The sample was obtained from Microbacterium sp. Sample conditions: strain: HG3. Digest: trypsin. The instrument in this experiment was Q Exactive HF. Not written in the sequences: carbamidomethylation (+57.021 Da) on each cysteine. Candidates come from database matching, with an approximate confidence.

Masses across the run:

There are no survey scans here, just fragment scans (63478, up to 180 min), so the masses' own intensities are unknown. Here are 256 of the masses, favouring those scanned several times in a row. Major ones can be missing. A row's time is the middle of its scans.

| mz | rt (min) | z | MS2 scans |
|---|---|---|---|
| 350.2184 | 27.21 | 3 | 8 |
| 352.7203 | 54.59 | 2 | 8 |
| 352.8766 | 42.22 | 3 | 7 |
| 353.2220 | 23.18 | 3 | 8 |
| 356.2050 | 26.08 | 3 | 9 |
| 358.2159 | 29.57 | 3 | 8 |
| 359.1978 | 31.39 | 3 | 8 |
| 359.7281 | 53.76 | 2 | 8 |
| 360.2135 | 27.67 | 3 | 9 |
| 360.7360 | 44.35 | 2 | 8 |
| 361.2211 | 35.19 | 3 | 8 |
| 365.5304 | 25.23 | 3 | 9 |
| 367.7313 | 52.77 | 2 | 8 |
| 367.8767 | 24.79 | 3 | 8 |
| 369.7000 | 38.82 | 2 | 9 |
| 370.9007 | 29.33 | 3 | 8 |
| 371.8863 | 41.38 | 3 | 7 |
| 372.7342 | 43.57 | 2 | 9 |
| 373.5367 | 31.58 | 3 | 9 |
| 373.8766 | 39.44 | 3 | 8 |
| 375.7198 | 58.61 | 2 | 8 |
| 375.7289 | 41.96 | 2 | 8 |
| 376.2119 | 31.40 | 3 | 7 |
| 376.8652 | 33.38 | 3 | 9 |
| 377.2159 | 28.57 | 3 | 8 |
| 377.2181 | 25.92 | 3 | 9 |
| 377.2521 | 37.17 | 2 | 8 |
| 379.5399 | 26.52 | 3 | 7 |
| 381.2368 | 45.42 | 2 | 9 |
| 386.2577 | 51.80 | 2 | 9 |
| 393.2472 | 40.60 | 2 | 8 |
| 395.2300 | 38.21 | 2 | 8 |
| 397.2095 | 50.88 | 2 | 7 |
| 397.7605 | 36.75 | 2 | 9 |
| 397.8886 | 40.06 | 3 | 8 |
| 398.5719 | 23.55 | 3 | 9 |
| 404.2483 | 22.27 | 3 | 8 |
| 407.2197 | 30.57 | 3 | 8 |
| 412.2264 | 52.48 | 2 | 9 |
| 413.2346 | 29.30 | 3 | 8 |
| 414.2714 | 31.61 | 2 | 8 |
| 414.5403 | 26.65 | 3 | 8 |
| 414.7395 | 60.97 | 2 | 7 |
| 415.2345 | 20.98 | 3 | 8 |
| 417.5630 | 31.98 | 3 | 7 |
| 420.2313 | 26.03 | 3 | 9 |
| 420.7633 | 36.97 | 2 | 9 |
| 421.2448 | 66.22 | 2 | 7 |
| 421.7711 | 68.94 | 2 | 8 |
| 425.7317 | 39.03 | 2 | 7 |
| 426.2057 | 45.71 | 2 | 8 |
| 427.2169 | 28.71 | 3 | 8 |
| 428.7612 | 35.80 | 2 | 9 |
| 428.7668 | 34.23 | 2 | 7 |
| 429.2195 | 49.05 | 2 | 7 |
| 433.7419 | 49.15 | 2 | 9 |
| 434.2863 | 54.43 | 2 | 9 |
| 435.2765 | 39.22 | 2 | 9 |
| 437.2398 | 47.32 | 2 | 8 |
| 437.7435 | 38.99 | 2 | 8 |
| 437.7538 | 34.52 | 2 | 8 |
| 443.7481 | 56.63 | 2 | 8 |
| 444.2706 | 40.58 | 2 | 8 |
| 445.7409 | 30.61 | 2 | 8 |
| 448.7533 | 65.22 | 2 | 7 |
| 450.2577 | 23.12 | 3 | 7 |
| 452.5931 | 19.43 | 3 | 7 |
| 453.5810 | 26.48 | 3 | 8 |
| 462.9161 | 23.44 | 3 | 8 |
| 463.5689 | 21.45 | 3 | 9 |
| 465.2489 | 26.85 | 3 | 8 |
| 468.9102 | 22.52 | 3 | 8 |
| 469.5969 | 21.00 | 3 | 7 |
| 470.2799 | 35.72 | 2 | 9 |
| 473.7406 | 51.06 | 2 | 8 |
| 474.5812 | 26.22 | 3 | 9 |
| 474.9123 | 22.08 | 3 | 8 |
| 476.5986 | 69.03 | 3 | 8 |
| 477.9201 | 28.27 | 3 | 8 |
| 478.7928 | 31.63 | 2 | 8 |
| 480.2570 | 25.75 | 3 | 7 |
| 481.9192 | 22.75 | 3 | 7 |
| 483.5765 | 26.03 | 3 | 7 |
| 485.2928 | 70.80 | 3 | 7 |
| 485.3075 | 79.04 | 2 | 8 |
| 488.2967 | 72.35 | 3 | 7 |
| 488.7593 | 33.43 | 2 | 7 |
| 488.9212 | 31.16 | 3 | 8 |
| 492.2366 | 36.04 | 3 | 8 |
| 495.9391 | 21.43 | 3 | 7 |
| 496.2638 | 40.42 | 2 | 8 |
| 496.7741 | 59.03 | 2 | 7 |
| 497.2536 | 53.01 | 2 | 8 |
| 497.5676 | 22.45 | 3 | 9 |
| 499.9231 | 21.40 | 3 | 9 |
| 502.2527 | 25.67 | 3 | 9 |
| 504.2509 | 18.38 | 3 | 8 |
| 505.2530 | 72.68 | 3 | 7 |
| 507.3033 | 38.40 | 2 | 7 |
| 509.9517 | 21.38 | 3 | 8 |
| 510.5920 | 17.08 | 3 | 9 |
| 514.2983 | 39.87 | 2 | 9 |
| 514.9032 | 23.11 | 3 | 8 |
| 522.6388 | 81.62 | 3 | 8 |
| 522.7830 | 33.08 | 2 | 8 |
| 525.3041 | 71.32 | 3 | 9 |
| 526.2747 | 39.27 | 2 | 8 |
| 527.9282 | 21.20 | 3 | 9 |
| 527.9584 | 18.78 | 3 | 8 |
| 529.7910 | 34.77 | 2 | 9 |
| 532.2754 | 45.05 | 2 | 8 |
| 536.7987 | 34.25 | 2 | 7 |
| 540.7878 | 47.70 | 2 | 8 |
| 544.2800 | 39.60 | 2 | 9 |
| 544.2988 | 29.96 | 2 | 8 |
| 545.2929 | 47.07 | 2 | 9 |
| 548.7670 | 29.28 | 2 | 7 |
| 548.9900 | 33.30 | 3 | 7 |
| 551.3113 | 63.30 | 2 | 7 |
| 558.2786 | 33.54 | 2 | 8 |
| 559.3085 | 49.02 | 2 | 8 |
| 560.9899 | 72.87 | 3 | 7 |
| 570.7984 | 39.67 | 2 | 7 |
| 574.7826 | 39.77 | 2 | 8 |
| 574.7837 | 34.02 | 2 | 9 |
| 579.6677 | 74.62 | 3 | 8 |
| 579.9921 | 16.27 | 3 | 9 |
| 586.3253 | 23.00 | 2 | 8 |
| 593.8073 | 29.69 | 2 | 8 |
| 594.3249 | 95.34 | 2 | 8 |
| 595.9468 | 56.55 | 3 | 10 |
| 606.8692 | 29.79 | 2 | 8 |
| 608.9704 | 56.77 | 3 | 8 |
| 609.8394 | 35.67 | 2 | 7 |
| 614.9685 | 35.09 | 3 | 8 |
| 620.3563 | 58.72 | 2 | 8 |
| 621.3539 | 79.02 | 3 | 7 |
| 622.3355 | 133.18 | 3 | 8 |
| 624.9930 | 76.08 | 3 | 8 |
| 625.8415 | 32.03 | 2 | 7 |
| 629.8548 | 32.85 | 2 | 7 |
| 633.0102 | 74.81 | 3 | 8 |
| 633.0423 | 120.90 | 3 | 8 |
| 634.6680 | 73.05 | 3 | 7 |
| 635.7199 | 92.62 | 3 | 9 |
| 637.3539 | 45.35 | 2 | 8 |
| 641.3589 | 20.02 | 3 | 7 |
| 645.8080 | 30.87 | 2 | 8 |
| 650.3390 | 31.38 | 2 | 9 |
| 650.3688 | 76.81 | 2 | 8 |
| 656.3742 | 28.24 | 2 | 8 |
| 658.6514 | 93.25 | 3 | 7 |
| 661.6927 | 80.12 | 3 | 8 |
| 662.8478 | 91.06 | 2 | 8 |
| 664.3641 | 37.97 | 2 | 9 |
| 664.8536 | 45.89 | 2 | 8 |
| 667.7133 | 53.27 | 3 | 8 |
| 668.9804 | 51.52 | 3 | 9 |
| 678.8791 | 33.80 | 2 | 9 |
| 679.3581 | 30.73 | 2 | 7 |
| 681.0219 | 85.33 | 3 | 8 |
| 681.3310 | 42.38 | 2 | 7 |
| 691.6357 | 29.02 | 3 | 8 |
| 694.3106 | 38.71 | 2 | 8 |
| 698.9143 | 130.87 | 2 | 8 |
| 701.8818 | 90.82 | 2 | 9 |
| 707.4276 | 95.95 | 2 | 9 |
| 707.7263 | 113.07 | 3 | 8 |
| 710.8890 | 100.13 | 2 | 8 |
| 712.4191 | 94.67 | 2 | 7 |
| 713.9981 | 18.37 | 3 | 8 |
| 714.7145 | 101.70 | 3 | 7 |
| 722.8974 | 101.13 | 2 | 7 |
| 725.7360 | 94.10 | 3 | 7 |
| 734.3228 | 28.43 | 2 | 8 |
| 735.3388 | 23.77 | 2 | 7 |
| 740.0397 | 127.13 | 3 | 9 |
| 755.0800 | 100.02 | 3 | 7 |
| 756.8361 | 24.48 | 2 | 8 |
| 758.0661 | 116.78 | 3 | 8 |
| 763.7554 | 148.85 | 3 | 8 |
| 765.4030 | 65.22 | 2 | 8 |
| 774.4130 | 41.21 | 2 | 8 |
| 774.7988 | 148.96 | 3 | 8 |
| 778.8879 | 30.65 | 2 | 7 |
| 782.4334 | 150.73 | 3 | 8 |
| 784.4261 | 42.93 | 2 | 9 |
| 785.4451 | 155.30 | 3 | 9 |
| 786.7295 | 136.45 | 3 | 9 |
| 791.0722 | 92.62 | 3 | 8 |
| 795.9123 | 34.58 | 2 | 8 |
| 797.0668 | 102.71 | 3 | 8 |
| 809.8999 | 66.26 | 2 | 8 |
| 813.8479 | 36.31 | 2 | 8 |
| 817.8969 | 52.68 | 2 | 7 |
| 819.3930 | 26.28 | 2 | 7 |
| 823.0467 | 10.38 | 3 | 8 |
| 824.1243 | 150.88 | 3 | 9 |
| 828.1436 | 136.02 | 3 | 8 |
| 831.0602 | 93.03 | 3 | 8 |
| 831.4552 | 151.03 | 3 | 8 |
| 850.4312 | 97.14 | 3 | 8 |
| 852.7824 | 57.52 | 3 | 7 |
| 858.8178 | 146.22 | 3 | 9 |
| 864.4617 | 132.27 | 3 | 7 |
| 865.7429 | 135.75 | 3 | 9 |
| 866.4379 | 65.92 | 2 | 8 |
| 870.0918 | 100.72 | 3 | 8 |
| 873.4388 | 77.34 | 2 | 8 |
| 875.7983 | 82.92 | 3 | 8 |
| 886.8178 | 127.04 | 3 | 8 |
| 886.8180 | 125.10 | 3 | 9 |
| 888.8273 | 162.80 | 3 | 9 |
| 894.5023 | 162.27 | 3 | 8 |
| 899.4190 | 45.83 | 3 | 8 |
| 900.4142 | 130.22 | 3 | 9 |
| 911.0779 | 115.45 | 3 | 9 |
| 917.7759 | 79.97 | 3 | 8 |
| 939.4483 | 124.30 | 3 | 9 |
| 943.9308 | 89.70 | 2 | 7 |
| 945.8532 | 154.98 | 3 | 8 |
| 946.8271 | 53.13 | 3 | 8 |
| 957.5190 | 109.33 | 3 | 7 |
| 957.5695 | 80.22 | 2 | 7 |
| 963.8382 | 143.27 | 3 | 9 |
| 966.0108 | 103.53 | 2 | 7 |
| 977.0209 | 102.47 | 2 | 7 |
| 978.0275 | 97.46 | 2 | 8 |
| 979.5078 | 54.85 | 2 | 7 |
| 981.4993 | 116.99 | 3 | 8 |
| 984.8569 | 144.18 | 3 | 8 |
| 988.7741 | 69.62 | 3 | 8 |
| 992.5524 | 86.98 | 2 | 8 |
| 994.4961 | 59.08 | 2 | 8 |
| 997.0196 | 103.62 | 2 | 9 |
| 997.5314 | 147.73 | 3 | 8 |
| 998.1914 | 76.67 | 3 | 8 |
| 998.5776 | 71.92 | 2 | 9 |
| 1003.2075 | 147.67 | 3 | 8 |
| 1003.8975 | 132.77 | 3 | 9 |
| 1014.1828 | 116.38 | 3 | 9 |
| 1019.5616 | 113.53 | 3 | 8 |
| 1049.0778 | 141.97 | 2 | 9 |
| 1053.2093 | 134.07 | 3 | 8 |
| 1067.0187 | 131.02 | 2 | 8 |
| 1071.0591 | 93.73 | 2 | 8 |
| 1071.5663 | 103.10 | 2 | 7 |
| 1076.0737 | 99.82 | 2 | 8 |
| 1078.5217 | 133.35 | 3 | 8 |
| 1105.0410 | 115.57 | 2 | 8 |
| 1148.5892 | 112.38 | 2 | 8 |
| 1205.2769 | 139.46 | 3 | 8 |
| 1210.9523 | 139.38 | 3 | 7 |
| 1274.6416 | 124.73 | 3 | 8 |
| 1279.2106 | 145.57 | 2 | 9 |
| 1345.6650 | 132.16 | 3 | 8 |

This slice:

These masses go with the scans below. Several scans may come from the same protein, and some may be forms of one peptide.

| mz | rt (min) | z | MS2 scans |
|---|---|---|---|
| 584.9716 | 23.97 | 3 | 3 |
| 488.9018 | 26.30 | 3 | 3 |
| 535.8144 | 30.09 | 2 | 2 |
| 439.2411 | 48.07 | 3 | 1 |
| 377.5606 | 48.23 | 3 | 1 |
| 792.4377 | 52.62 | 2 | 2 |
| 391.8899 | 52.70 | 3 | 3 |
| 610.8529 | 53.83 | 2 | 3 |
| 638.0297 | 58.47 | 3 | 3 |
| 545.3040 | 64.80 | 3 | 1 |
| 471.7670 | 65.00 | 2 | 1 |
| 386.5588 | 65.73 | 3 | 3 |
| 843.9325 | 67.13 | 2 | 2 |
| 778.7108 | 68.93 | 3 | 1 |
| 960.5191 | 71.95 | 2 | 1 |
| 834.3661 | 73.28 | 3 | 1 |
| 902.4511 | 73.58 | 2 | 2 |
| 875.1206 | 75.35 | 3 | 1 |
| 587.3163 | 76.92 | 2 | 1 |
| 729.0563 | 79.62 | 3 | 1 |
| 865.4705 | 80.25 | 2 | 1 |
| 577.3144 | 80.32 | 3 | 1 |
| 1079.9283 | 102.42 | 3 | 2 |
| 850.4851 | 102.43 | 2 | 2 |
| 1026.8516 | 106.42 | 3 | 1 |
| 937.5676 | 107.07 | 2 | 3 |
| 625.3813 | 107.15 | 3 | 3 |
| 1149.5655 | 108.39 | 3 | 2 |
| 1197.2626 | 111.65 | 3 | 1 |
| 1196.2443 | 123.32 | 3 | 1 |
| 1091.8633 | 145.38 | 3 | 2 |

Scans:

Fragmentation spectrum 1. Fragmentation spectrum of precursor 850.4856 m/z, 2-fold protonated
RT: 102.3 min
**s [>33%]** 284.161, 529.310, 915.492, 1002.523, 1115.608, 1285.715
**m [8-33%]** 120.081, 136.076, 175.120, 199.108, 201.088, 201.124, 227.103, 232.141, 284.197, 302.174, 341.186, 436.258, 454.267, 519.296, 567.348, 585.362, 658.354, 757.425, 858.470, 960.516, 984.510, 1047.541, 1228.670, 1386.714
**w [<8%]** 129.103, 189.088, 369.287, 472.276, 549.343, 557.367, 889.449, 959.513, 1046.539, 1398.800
Proposed peptides:
1. STLLGLISGTVEPTVGR [secure, 99%]
Fragment matches: y1 (175.120) | b2 (189.088) | PT internal (199.108) | IS internal (201.124) | EP internal (227.103) | y2 (232.141) | b3-H2O (284.161) | LLG internal (284.197) | b3 (302.174) | b5-H2O (454.267) | b5 (472.276) | y5 (529.310) | a6 (557.367) | b6-H2O (567.348) | b6 (585.362) | y6 (658.354) | y7 (757.425) | y8 (858.470) | y9 (915.492) | y10-H2O (984.510) | y10 (1002.523) | y11 (1115.608) | y13 (1285.715) | y14 (1398.800)

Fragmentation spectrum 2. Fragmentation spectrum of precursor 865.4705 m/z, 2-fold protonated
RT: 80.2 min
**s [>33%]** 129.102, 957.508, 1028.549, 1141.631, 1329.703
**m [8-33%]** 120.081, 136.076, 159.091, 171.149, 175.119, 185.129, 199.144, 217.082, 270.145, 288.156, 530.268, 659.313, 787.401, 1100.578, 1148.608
Proposed peptides:
1. SSLLGMLAGIKEPNSGR [secure, 99%]
Fragment matches: y1 (175.119) | LA internal (185.129) | b3-H2O (270.145) | b3 (288.156) | y5 (530.268) | y6 (659.313) | y7 (787.401) | y9 (957.508) | y10 (1028.549) | y11 (1141.631) | y13 (1329.703)

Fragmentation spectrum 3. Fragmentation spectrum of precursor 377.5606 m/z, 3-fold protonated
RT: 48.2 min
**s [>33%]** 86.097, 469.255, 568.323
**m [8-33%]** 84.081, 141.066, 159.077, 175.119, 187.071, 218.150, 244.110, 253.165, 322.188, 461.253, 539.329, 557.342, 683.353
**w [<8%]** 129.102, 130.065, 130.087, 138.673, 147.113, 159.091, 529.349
Proposed peptides:
1. LRLSSIGWAK [probable, 90%]
Fragment matches: imm K-NH3 (84.081) | imm L/I (86.097) | y1-H2O (129.102) | y1-NH3 (130.087) | y1 (147.113) | imm W (159.091) | y2 (218.150) | GW internal (244.110) | b2-NH3 (253.165) | y6-H2O++ (322.188) | y4 (461.253) | a5 (529.349) | b5-H2O (539.329) | b5 (557.342)

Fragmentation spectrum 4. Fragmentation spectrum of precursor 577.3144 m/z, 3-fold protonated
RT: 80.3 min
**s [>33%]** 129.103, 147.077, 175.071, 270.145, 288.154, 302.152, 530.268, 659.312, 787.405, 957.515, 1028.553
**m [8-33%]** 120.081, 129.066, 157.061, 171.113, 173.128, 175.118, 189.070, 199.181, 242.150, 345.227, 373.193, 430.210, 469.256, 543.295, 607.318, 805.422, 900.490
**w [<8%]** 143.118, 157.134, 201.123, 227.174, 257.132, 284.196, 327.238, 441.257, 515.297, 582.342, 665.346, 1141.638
The same neutral mass as scan 2, in a different charge state and at about the same time. Shared peaks include that scan's b3, y1, y5, y6, y7, y9, y10 and y11.
Proposed peptides:
1. SSLLGMLAGIKEPNSGR [secure, 99%]
Fragment matches: AG internal (129.066) | LG-CO internal (143.118) | a2 (147.077) | b2-H2O (157.061) | LG internal (171.113) | SL-CO internal (173.128) | b2 (175.071) | y1 (175.118) | GM internal (189.070) | LL-CO internal (199.181) | SL internal (201.123) | LL internal (227.174) | LAG internal (242.150) | b3-H2O (270.145) | LLG internal (284.196) | b3 (288.154) | LGM internal (302.152) | GMLA internal (373.193) | y5 (530.268) | y6 (659.312) | y13++ (665.346) | y7 (787.405) | y8 (900.490) | y9 (957.515) | y10 (1028.553) | y11 (1141.638)
Apparently also in the isolation window: IAFHILQTPTFDVAR/3 at m/z 576.99, with y3 (345.227) | b4 (469.256) | b5 (582.342) | y5 (607.318) | y7 (805.422)

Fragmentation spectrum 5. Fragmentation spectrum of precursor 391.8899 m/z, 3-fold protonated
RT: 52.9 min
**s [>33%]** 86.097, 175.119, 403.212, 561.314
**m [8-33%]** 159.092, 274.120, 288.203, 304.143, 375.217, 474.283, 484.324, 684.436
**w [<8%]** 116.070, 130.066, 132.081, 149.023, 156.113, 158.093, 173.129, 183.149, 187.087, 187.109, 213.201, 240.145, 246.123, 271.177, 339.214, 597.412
Proposed peptides:
1. M(ox)RVPLSWLR [secure, 99%]
Fragment matches: imm L/I (86.097) | y1-NH3 (158.093) | imm W (159.092) | y1 (175.119) | b2-CH4SO (240.145) | SW-CO internal (246.123) | y2-NH3 (271.177) | SW internal (274.120) | y2 (288.203) | b2 (304.143) | b3-CH4SO (339.214) | a3 (375.217) | b3 (403.212) | y3 (474.283) | y4 (561.314)

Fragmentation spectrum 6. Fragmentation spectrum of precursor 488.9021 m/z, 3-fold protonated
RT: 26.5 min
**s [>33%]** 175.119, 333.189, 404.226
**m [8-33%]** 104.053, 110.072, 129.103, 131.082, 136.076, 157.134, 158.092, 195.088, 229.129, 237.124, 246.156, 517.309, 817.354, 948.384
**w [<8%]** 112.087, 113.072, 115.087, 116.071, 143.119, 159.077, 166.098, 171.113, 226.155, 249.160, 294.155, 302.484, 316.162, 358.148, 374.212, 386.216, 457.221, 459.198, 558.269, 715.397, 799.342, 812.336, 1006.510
Proposed peptides:
1. TYGHVSDGMIASAR [secure, 99%]
Fragment matches: imm M (104.053) | imm H (110.072) | imm R-NH3 (112.087) | AS-CO internal (131.082) | imm Y (136.076) | y1-NH3 (158.092) | AS internal (159.077) | y1 (175.119) | GH internal (195.088) | y2-NH3 (229.129) | a2 (237.124) | y2 (246.156) | GHV internal (294.155) | y3-NH3 (316.162) | y3 (333.189) | y4-H2O (386.216) | y4 (404.226) | YGHV internal (457.221) | b4 (459.198) | y5 (517.309) | b5 (558.269) | b8-H2O (799.342) | b8 (817.354) | b9 (948.384) | y10 (1006.510)

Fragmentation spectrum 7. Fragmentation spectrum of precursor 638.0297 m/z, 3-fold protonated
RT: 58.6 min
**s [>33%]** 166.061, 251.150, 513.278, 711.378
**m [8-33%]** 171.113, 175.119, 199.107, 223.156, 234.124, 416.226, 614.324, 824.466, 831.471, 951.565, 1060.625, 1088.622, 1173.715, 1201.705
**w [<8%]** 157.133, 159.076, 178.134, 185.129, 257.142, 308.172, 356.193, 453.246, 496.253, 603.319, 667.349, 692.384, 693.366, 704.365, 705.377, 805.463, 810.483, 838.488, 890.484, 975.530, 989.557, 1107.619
Proposed peptides:
1. IHGLDRIPSVLPTPPSGR [secure, 99%]
Fragment matches: GL internal (171.113) | y1 (175.119) | PT internal (199.107) | a2 (223.156) | b2 (251.150) | y5++ (257.142) | b3 (308.172) | y7++ (356.193) | y4 (416.226) | y5-NH3 (496.253) | y5 (513.278) | y6 (614.324) | b6 (692.384) | y7-H2O (693.366) | y7 (711.378) | b7 (805.463) | y8 (824.466) | y16++ (831.471) | b9 (989.557) | a10 (1060.625) | b10 (1088.622) | y11 (1107.619) | a11 (1173.715) | b11 (1201.705)

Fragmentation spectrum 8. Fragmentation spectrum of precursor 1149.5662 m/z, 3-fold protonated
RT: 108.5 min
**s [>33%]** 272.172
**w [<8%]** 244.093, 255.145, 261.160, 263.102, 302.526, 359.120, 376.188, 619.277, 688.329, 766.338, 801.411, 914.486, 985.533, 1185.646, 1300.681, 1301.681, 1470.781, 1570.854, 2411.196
Proposed peptides:
1. LFDQDFPEEYKHEAQVGIDSLALLEATDPR [probable, 90%]
Fragment matches: DQ internal (244.093) | y2-NH3 (255.145) | b2 (261.160) | FD internal (263.102) | y2 (272.172) | DQD internal (359.120) | b3 (376.188) | b5 (619.277) | y6 (688.329) | b6 (766.338) | y7 (801.411) | y8 (914.486) | y9 (985.533) | y11 (1185.646) | y12 (1300.681) | y12 13C (1301.681) | y14 (1470.781)

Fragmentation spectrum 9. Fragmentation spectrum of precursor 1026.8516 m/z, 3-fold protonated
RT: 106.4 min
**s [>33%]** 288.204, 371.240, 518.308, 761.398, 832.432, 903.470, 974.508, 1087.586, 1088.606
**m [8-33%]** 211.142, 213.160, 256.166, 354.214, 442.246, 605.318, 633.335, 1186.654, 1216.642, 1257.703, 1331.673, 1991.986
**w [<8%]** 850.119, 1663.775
Proposed peptides:
1. ALAWYVLDRGADTDDSAAVIAAAQDFPVR as its M+1 isotope [secure, 99%]
Fragment matches: VL internal (213.160) | b3 (256.166) | y3-NH3 (354.214) | y3 (371.240) | b4 (442.246) | y4 (518.308) | y5 (633.335) | y6 (761.398) | y7 (832.432) | y8 (903.470) | y9 (974.508) | y10 (1087.586) | y11 (1186.654) | b11 (1216.642) | y12 (1257.703) | b12 (1331.673)

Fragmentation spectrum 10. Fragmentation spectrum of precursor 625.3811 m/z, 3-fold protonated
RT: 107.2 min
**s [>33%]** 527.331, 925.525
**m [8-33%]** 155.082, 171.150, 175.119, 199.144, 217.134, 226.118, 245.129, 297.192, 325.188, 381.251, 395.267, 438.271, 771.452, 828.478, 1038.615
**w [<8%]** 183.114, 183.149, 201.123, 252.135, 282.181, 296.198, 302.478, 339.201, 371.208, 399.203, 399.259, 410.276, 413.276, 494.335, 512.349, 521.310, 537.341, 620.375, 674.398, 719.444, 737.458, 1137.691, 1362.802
Proposed peptides:
1. VVVTLPGAVLPGPFPIAAR [secure, 99%]
Fragment matches: PG internal (155.082) | a2 (171.150) | y1 (175.119) | VT-H2O internal (183.114) | b2 (199.144) | VT internal (201.123) | PF-CO internal (217.134) | PGA internal (226.118) | PF internal (245.129) | PGP internal (252.135) | PIA internal (282.181) | PGAV internal (325.188) | LPGA internal (339.201) | b4-H2O (381.251) | PGPF internal (399.203) | b4 (399.259) | VVTL internal (413.276) | PGAVL internal (438.271) | b5-H2O (494.335) | b5 (512.349) | y5 (527.331) | y6 (674.398) | b8-H2O (719.444) | b8 (737.458) | y7 (771.452) | y8 (828.478) | y9 (925.525) | y10 (1038.615) | y11 (1137.691) | y14 (1362.802)

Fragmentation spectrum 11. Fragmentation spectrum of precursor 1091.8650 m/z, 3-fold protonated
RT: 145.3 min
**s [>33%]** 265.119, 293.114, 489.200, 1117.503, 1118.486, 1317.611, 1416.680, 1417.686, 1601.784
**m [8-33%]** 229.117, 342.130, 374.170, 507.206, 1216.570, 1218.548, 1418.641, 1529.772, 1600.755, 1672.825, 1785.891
Proposed peptides:
1. EYVDLAADATPEDVLAALVTVGFEEEDVHR [uncertain, 60%]
2. something else [uncertain, 40%]
Fragment matches: a2 (265.119) | b2 (293.114) | PED internal (342.130) | b3-H2O (374.170) | b4-H2O (489.200) | b4 (507.206) | y9 (1117.503) | y10 (1216.570) | y11 (1317.611) | y12 (1416.680) | y12 13C (1417.686) | y13 (1529.772)

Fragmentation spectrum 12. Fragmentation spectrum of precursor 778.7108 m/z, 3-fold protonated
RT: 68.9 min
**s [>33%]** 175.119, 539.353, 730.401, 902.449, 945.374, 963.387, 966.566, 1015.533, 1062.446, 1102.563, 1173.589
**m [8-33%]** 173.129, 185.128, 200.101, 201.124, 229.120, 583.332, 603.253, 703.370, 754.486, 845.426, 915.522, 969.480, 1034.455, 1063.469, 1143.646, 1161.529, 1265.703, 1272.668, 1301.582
Proposed peptides:
1. MRAEDSEGSVVASLGDFGHLTR [secure, 99%]
Fragment matches: SL-CO internal (173.129) | y1 (175.119) | SL internal (201.124) | y5 (583.332) | b5 (603.253) | y6 (730.401) | y7 (845.426) | y8 (902.449) | b9-H2O (945.374) | b9 (963.387) | y9 (1015.533) | a10 (1034.455) | b10 (1062.446) | y10 (1102.563) | b11 (1161.529) | y12 (1272.668) | b13-H2O (1301.582)

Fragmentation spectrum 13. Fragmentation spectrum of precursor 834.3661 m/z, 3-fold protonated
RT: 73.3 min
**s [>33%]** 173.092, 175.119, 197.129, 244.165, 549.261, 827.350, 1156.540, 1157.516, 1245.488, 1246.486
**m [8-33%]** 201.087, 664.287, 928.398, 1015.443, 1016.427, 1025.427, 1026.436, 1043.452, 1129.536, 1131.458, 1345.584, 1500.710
Proposed peptides:
1. EAYYGRDTSIVDDSTYDGWMR as its M+1 isotope [secure, 99%]
Fragment matches: a2 (173.092) | y1 (175.119) | b2 (201.087) | y4 (549.261) | y5 (664.287) | y6 (827.350) | y7 (928.398) | y8 (1015.443) | b9-H2O (1025.427) | b9-H2O 13C (1026.436) | b9 (1043.452) | b10 (1156.540) | y10 (1245.488) | y10 13C (1246.486)

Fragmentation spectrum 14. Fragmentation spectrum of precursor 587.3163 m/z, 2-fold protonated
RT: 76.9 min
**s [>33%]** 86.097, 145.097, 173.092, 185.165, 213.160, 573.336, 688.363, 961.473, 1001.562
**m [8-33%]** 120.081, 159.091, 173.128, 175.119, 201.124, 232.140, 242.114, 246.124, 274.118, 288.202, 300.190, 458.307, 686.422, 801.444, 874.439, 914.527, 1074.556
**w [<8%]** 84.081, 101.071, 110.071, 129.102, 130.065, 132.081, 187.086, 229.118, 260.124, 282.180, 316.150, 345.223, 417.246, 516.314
Proposed peptides:
1. VLSWDGVELR [secure, 99%]
Fragment matches: imm L/I (86.097) | imm W (159.091) | LS-CO internal (173.128) | y1 (175.119) | a2 (185.165) | LS internal (201.124) | b2 (213.160) | VE internal (229.118) | SW-CO internal (246.124) | SW internal (274.118) | b3-H2O (282.180) | y2 (288.202) | b3 (300.190) | y3 (417.246) | y4 (516.314) | y5 (573.336) | y6 (688.363) | y7 (874.439) | y8 (961.473) | y9 (1074.556)

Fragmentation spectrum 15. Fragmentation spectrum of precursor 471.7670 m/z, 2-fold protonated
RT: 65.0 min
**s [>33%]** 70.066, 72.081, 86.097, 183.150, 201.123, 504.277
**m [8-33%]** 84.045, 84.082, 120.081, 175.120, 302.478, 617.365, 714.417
Proposed peptides:
1. DLPLSELR [secure, 99%]
Fragment matches: imm P (70.066) | imm E-H2O (84.045) | imm L/I (86.097) | y1 (175.120) | a2 (201.123) | y4 (504.277) | y5 (617.365) | y6 (714.417)

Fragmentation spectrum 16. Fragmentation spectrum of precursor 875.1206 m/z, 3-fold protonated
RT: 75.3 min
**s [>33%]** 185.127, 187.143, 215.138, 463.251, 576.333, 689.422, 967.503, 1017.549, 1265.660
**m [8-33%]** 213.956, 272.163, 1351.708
Proposed peptides:
1. AISVAKADGSTEEVTFDNVIIATGSK [probable, 90%]
Fragment matches: b2 (185.127) | b3 (272.163) | y5 (463.251) | y6 (576.333) | y7 (689.422) | y10 (1017.549) | y12 (1265.660)

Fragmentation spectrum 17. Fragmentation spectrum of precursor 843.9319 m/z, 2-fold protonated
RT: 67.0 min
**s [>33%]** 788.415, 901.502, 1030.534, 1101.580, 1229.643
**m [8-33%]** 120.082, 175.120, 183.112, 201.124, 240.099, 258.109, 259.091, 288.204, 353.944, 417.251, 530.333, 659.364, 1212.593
Proposed peptides:
1. ISEQQAEIEELELR [secure, 99%]
Fragment matches: y1 (175.120) | b2-H2O (183.112) | b2 (201.124) | EQ-H2O internal (240.099) | EQ internal (258.109) | EE internal (259.091) | y2 (288.204) | y3 (417.251) | y4 (530.333) | y5 (659.364) | y6 (788.415) | y7 (901.502) | y8 (1030.534) | y9 (1101.580) | y10 (1229.643)

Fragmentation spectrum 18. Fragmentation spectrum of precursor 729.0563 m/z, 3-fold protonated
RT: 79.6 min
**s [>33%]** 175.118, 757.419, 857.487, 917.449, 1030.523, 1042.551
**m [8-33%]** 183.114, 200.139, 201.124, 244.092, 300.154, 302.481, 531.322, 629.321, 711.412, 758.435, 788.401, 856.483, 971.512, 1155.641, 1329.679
Proposed peptides:
1. FRIDAANELIADVPEIRDK [probable, 90%]
Fragment matches: NE internal (244.092) | IDA internal (300.154) | y4 (531.322) | y6 (757.419) | b7 (788.401) | y7 (856.483) | b8 (917.449) | y8 (971.512) | b9 (1030.523) | y9 (1042.551) | y10 (1155.641) | b12 (1329.679)

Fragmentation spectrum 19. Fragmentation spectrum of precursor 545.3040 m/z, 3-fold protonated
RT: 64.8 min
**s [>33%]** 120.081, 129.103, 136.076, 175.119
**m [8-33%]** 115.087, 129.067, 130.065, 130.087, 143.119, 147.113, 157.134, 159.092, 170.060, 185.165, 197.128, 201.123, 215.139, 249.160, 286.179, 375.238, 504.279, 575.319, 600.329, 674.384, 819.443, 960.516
Proposed peptides:
1. IYGERDLLVAESLR [probable, 90%]
Fragment matches: imm Y (136.076) | y1 (175.119) | SL internal (201.123) | a2 (249.160) | y3 (375.238) | y4 (504.279) | y5 (575.319) | y6 (674.384) | b8 (960.516)

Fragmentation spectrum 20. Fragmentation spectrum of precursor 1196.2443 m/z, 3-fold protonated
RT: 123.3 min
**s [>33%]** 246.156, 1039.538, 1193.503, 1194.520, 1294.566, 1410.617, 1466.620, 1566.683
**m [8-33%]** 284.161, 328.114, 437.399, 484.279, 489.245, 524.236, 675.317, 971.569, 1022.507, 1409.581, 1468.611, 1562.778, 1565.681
Proposed peptides:
1. IGVLDQADNLPDDLTISAAVVGDTPEYEWAGDAR [probable, 90%]
Fragment matches: y2 (246.156) | PDD internal (328.114) | y5 (489.245) | y6 (675.317) | b10-NH3 (1022.507) | b10 (1039.538) | y10 (1193.503) | y11 (1294.566) | y12 (1409.581) | y13 (1466.620) | b15-H2O (1562.778) | y14 (1565.681) | y14 13C (1566.683)

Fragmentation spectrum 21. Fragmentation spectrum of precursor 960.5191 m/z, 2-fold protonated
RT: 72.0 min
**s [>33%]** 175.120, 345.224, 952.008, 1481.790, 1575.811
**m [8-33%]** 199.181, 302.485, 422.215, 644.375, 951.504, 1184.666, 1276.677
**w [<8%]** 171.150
Proposed peptides:
1. QPGRPAEAAGLVEALDAVR [probable, 90%]
Fragment matches: y1 (175.120) | y3 (345.224) | b4-NH3 (422.215) | y6 (644.375) | precursor-H2O++ (951.504) | precursor-NH3++ (952.008) | y12 (1184.666) | b13 (1276.677) | y15 (1481.790) | b16 (1575.811)

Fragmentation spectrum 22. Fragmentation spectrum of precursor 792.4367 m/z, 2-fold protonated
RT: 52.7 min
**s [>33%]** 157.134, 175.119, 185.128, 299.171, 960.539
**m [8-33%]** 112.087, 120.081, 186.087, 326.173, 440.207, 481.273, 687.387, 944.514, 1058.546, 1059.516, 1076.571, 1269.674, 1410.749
Proposed peptides:
1. LANPLDGQAPYLRR [probable, 90%]
Fragment matches: imm R-NH3 (112.087) | a2 (157.134) | y1 (175.119) | b2 (185.128) | AN internal (186.087) | b3 (299.171) | PLD internal (326.173) | y5-NH3 (687.387) | y8 (960.539) | y9-NH3 (1058.546)

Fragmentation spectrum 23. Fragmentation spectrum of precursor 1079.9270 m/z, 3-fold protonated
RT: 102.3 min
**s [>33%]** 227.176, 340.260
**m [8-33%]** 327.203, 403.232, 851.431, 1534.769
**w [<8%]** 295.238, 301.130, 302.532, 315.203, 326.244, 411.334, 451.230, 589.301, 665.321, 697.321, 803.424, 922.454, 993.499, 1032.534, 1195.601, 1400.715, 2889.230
Proposed peptides:
1. ILLVNGPNLNLLGSREPEIYGTATLADVER [probable, 85%]
2. ILLVNGPNLNLLGTREPEVYGTATLADVER [outside chance, 5%]
Another sequence also explains some of the peaks.
Fragment matches under the best match: b2 (227.176) | LLV internal (326.244) | LVN internal (327.203) | b3 (340.260) | y3 (403.232) | y5 (589.301) | y7 (803.424) | y10 (1032.534) | y11 (1195.601) | y14 (1534.769)

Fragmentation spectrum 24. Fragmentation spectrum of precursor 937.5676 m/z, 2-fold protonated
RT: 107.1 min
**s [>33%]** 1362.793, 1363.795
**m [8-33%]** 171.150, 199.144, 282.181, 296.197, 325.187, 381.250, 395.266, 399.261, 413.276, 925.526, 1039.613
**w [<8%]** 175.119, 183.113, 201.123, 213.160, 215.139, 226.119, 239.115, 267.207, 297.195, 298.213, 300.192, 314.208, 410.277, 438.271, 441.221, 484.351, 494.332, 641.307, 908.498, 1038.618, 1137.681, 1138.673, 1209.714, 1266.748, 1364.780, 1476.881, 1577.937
Same neutral mass as scan 10, at another charge and at about the same time. Shared peaks include that scan's b2, b4, y1, y9, y10, y11 and y14.
Proposed peptides:
1. VVVTLPGAVLPGPFPIAAR [probable, 90%]
Fragment matches: a2 (171.150) | y1 (175.119) | b2 (199.144) | PGA internal (226.119) | PIA internal (282.181) | VTL-H2O internal (296.197) | b3 (298.213) | VVT internal (300.192) | VTL internal (314.208) | PGAV internal (325.187) | b4-H2O (381.250) | b4 (399.261) | VVTL internal (413.276) | PGAVL internal (438.271) | b5-H2O (494.332) | y9-NH3 (908.498) | y9 (925.526) | y10 (1038.618) | y10 13C (1039.613) | y11 (1137.681) | y14 (1362.793)

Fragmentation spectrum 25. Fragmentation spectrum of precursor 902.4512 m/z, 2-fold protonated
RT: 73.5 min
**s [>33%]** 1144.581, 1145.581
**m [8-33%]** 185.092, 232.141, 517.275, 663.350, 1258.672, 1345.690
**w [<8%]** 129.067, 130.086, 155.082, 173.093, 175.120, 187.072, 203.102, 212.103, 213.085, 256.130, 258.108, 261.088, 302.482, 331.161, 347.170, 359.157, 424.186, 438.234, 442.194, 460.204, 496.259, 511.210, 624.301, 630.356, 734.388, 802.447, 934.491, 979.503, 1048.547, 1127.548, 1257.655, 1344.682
Proposed peptides:
1. TTAGESLPNMTAIGLDGR [secure, 99%]
Fragment matches: AG internal (129.067) | TA-H2O internal (155.082) | TA internal (173.093) | y1 (175.120) | b2-H2O (185.092) | GE internal (187.072) | b2 (203.102) | PN internal (212.103) | y2 (232.141) | b3-H2O (256.130) | AGE internal (258.108) | b4 (331.161) | y3 (347.170) | TAGE internal (359.157) | b5-H2O (442.194) | b5 (460.204) | y5 (517.275) | y6 (630.356) | y8 (802.447) | y11-NH3 (1127.548) | y11 (1144.581) | y12 (1257.655) | y13 (1344.682)

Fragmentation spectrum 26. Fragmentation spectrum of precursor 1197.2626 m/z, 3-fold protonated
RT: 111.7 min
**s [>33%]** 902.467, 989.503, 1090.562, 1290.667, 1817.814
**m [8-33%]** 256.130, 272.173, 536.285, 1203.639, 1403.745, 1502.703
Proposed peptides:
1. AEDPALEVSDVRADDYAPGTLLSLTSPSLFGEPR as its M+1 isotope [uncertain, 60%]
2. something else [uncertain, 40%]
Fragment matches: PGT internal (256.130) | y2 (272.173) | y8 (902.467) | y9 (989.503) | y10 (1090.562) | y11 (1203.639) | y12 (1290.667) | y13 (1403.745) | b17 (1817.814)

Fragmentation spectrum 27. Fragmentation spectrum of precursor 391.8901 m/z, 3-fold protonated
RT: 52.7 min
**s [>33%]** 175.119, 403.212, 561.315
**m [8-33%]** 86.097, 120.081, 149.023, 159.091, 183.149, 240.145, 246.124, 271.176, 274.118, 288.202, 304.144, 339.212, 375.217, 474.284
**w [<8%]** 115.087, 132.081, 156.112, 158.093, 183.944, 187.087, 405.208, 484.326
The same precursor as scan 5 and at about the same time. The peaks in common include that scan's b2, b3, y1, y2, y3 and y4.
Proposed peptides:
1. M(ox)RVPLSWLR [secure, 99%]
Fragment matches: imm L/I (86.097) | y1-NH3 (158.093) | imm W (159.091) | y1 (175.119) | b2-CH4SO (240.145) | SW-CO internal (246.124) | y2-NH3 (271.176) | SW internal (274.118) | y2 (288.202) | b2 (304.144) | b3-CH4SO (339.212) | a3 (375.217) | b3 (403.212) | y3 (474.284) | y4 (561.315)

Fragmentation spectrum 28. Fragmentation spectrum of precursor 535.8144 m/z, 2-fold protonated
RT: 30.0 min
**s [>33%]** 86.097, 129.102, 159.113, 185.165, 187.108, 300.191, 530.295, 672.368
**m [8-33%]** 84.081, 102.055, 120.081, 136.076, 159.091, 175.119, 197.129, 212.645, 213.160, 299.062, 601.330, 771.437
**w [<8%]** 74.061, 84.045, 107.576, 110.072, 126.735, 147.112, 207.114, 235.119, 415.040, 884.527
Proposed peptides:
1. SVLVAAPTGAGK [secure, 99%]
Fragment matches: imm T (74.061) | imm K-NH3 (84.081) | imm L/I (86.097) | y1-H2O (129.102) | y1 (147.112) | a2 (159.113) | VL-CO internal (185.165) | b2 (187.108) | VL internal (213.160) | b3 (300.191) | y6 (530.295) | y7 (601.330) | y8 (672.368) | y9 (771.437) | y10 (884.527)

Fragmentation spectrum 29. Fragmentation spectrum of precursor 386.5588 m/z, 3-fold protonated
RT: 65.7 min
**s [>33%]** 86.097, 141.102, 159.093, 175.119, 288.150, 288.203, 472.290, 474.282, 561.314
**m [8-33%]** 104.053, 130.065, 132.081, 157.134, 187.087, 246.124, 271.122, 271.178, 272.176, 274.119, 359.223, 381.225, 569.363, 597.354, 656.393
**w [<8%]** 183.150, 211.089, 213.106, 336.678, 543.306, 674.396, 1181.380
Relative to scan 5, this peptide measures about 15.99 Da lighter. Recurring here: that scan's y1, y2, y3 and y4. Shifted by that mass: scan 5's b2 to 288.150.
Proposed peptides:
1. MRVPLSWLR [secure, 99%]
Fragment matches: imm L/I (86.097) | imm M (104.053) | imm W (159.093) | y1 (175.119) | SW-CO internal (246.124) | b2-NH3 (271.122) | y2-NH3 (271.178) | SW internal (274.119) | b2 (288.150) | y2 (288.203) | a3 (359.223) | y3 (474.282) | y4-H2O (543.306) | y4 (561.314) | a5 (569.363) | b5 (597.354) | y5-H2O (656.393) | y5 (674.396)

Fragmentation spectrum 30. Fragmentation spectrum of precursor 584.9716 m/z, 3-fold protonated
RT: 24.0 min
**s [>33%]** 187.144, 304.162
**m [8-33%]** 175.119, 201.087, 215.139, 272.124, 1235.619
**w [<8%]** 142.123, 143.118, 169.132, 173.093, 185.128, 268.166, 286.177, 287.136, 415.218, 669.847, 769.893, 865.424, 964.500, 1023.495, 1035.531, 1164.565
Proposed peptides:
1. TLAEAVQGASIHRDER [probable, 90%]
Fragment matches: AE-CO internal (173.093) | y1 (175.119) | LA internal (185.128) | a2 (187.144) | AE internal (201.087) | b2 (215.139) | b3-H2O (268.166) | AEA internal (272.124) | b3 (286.177) | y2-NH3 (287.136) | y2 (304.162) | b4 (415.218) | y12++ (669.847) | y14++ (769.893) | y9-NH3 (1023.495)

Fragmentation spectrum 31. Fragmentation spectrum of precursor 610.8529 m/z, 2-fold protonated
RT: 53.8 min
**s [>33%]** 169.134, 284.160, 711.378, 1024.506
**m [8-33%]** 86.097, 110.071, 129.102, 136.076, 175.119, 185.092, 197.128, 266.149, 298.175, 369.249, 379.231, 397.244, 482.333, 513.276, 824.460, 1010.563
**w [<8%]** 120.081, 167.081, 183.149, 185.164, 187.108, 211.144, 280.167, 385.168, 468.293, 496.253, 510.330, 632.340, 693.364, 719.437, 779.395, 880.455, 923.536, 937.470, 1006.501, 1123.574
Compared with scan 7, this peptide measures about 691.38 Da lighter. The peaks in common include scan 7's y1, y5, y7 and y8. Shifted by that mass: scan 7's b9 to 298.175 (b3 here), b10 to 397.244 (b4 here), b11 to 510.330 (b5 here).
Proposed peptides:
1. IPSVLPTPPSGR [secure, 99%]
Fragment matches: imm L/I (86.097) | PS-H2O internal (167.081) | y1 (175.119) | a2 (183.149) | PS internal (185.092) | SV internal (187.108) | b2 (211.144) | PSV-H2O internal (266.149) | b3-H2O (280.167) | PSV internal (284.160) | b3 (298.175) | a4 (369.249) | b4-H2O (379.231) | b4 (397.244) | a5 (482.333) | y5-NH3 (496.253) | b5 (510.330) | y5 (513.276) | y7-H2O (693.364) | y7 (711.378) | y8 (824.460) | y9 (923.536) | y10 (1010.563)

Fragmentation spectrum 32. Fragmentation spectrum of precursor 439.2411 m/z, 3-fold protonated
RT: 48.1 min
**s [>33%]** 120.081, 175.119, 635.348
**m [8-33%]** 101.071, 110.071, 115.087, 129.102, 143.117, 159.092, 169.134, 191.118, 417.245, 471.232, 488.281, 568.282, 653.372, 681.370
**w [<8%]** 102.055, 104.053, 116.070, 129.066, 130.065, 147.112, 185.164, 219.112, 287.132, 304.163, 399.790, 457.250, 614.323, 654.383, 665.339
Proposed peptides:
1. GAARDPIFALER [secure, 99%]
Fragment matches: a2 (101.071) | imm E (102.055) | imm F (120.081) | b2 (129.066) | y1 (175.119) | FA-CO internal (191.118) | FA internal (219.112) | y2-NH3 (287.132) | y2 (304.163) | y3 (417.245) | b5 (471.232) | y4 (488.281) | b6 (568.282) | y5 (635.348) | a7 (653.372) | b7 (681.370)

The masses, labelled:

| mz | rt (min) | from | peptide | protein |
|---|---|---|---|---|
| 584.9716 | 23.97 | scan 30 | TLAEAVQGASIHRDER | - |
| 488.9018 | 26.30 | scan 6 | TYGHVSDGMIASAR | pheT |
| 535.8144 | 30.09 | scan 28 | SVLVAAPTGAGK | DEAD/DEAH box helicase (A0AAJ5VEH1) |
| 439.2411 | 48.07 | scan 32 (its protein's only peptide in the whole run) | GAARDPIFALER | DNA polymerase III subunit delta (A0ACD4BAQ8) (rests on one peptide) |
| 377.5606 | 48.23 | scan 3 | LRLSSIGWAK | - |
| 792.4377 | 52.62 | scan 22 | LANPLDGQAPYLRR | pheT |
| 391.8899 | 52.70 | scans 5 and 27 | M(ox)RVPLSWLR | pheT |
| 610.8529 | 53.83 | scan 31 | IPSVLPTPPSGR | pheT |
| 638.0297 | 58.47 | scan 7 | IHGLDRIPSVLPTPPSGR | pheT |
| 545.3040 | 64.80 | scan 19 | IYGERDLLVAESLR | DEAD/DEAH box helicase (A0AAJ5VEH1) |
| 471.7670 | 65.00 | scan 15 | DLPLSELR | - |
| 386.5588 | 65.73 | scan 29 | MRVPLSWLR | pheT |
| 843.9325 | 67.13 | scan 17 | ISEQQAEIEELELR | ABC-F family ATP-binding cassette domain-containing protein (A0AAJ5VD99) |
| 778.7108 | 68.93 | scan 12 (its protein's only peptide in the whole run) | MRAEDSEGSVVASLGDFGHLTR | Uncharacterized protein (A0AAD3X7G5) (rests on one peptide) |
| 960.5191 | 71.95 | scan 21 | QPGRPAEAAGLVEALDAVR | pheT |
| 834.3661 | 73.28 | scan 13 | EAYYGRDTSIVDDSTYDGWMR as its M+1 isotope | - |
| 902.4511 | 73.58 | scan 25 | TTAGESLPNMTAIGLDGR | - |
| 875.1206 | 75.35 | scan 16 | AISVAKADGSTEEVTFDNVIIATGSK | - |
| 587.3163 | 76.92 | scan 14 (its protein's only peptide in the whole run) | VLSWDGVELR | NRDE family protein (A0ACD4B5Q3) (rests on one peptide) |
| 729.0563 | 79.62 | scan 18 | FRIDAANELIADVPEIRDK | ABC-F family ATP-binding cassette domain-containing protein (A0AAJ5VD99) |
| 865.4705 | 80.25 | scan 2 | SSLLGMLAGIKEPNSGR | ABC-F family ATP-binding cassette domain-containing protein (A0AAJ5VD99) |
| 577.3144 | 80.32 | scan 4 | SSLLGMLAGIKEPNSGR | ABC-F family ATP-binding cassette domain-containing protein (A0AAJ5VD99) |
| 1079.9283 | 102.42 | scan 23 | ILLVNGPNLNLLGSREPEIYGTATLADVER | - |
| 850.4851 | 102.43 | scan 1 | STLLGLISGTVEPTVGR | ABC-F family ATP-binding cassette domain-containing protein (A0AAJ5VD99) |
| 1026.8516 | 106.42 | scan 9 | ALAWYVLDRGADTDDSAAVIAAAQDFPVR as its M+1 isotope | - |
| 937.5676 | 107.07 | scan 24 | VVVTLPGAVLPGPFPIAAR | pheT |
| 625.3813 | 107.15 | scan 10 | VVVTLPGAVLPGPFPIAAR | pheT |
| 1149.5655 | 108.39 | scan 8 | LFDQDFPEEYKHEAQVGIDSLALLEATDPR | - |
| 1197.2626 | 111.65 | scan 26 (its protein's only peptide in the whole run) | AEDPALEVSDVRADDYAPGTLLSLTSPSLFGEPR as its M+1 isotope (uncertain) | DNA polymerase III subunit delta (A0ACD4BAQ8), if the peptide is right (rests on one peptide) |
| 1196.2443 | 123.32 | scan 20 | IGVLDQADNLPDDLTISAAVVGDTPEYEWAGDAR | ABC-F family ATP-binding cassette domain-containing protein (A0AAJ5VD99) |
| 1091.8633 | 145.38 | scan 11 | EYVDLAADATPEDVLAALVTVGFEEEDVHR (uncertain) | pheT, if the peptide is right |

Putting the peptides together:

- Scans 1, 2, 4, 17, 18 and 20: 5 peptides of ABC-F family ATP-binding cassette domain-containing protein (PWF71_05240, A0AAJ5VD99, Microbacterium maritypicum). These scans cover residues 44-60, 69-102, 253-271, 331-347 and 585-598 of its 607 residues.
- Scans 5, 6, 7, 10, 21, 22, 24, 27, 29 and 31: 7 peptides of Phenylalanine--tRNA ligase beta subunit (pheT, A0AAJ5VDG8, Microbacterium maritypicum). These scans cover residues 1-9, 95-113, 115-128, 483-500, 551-564 and 645-663 of its 836 residues. Scan 11 may belong here too.
- Scans 19 and 28: 2 peptides of DEAD/DEAH box helicase (PWF71_08425, A0AAJ5VEH1, Microbacterium maritypicum). These scans cover residues 47-58 and 667-680 of its 824 residues.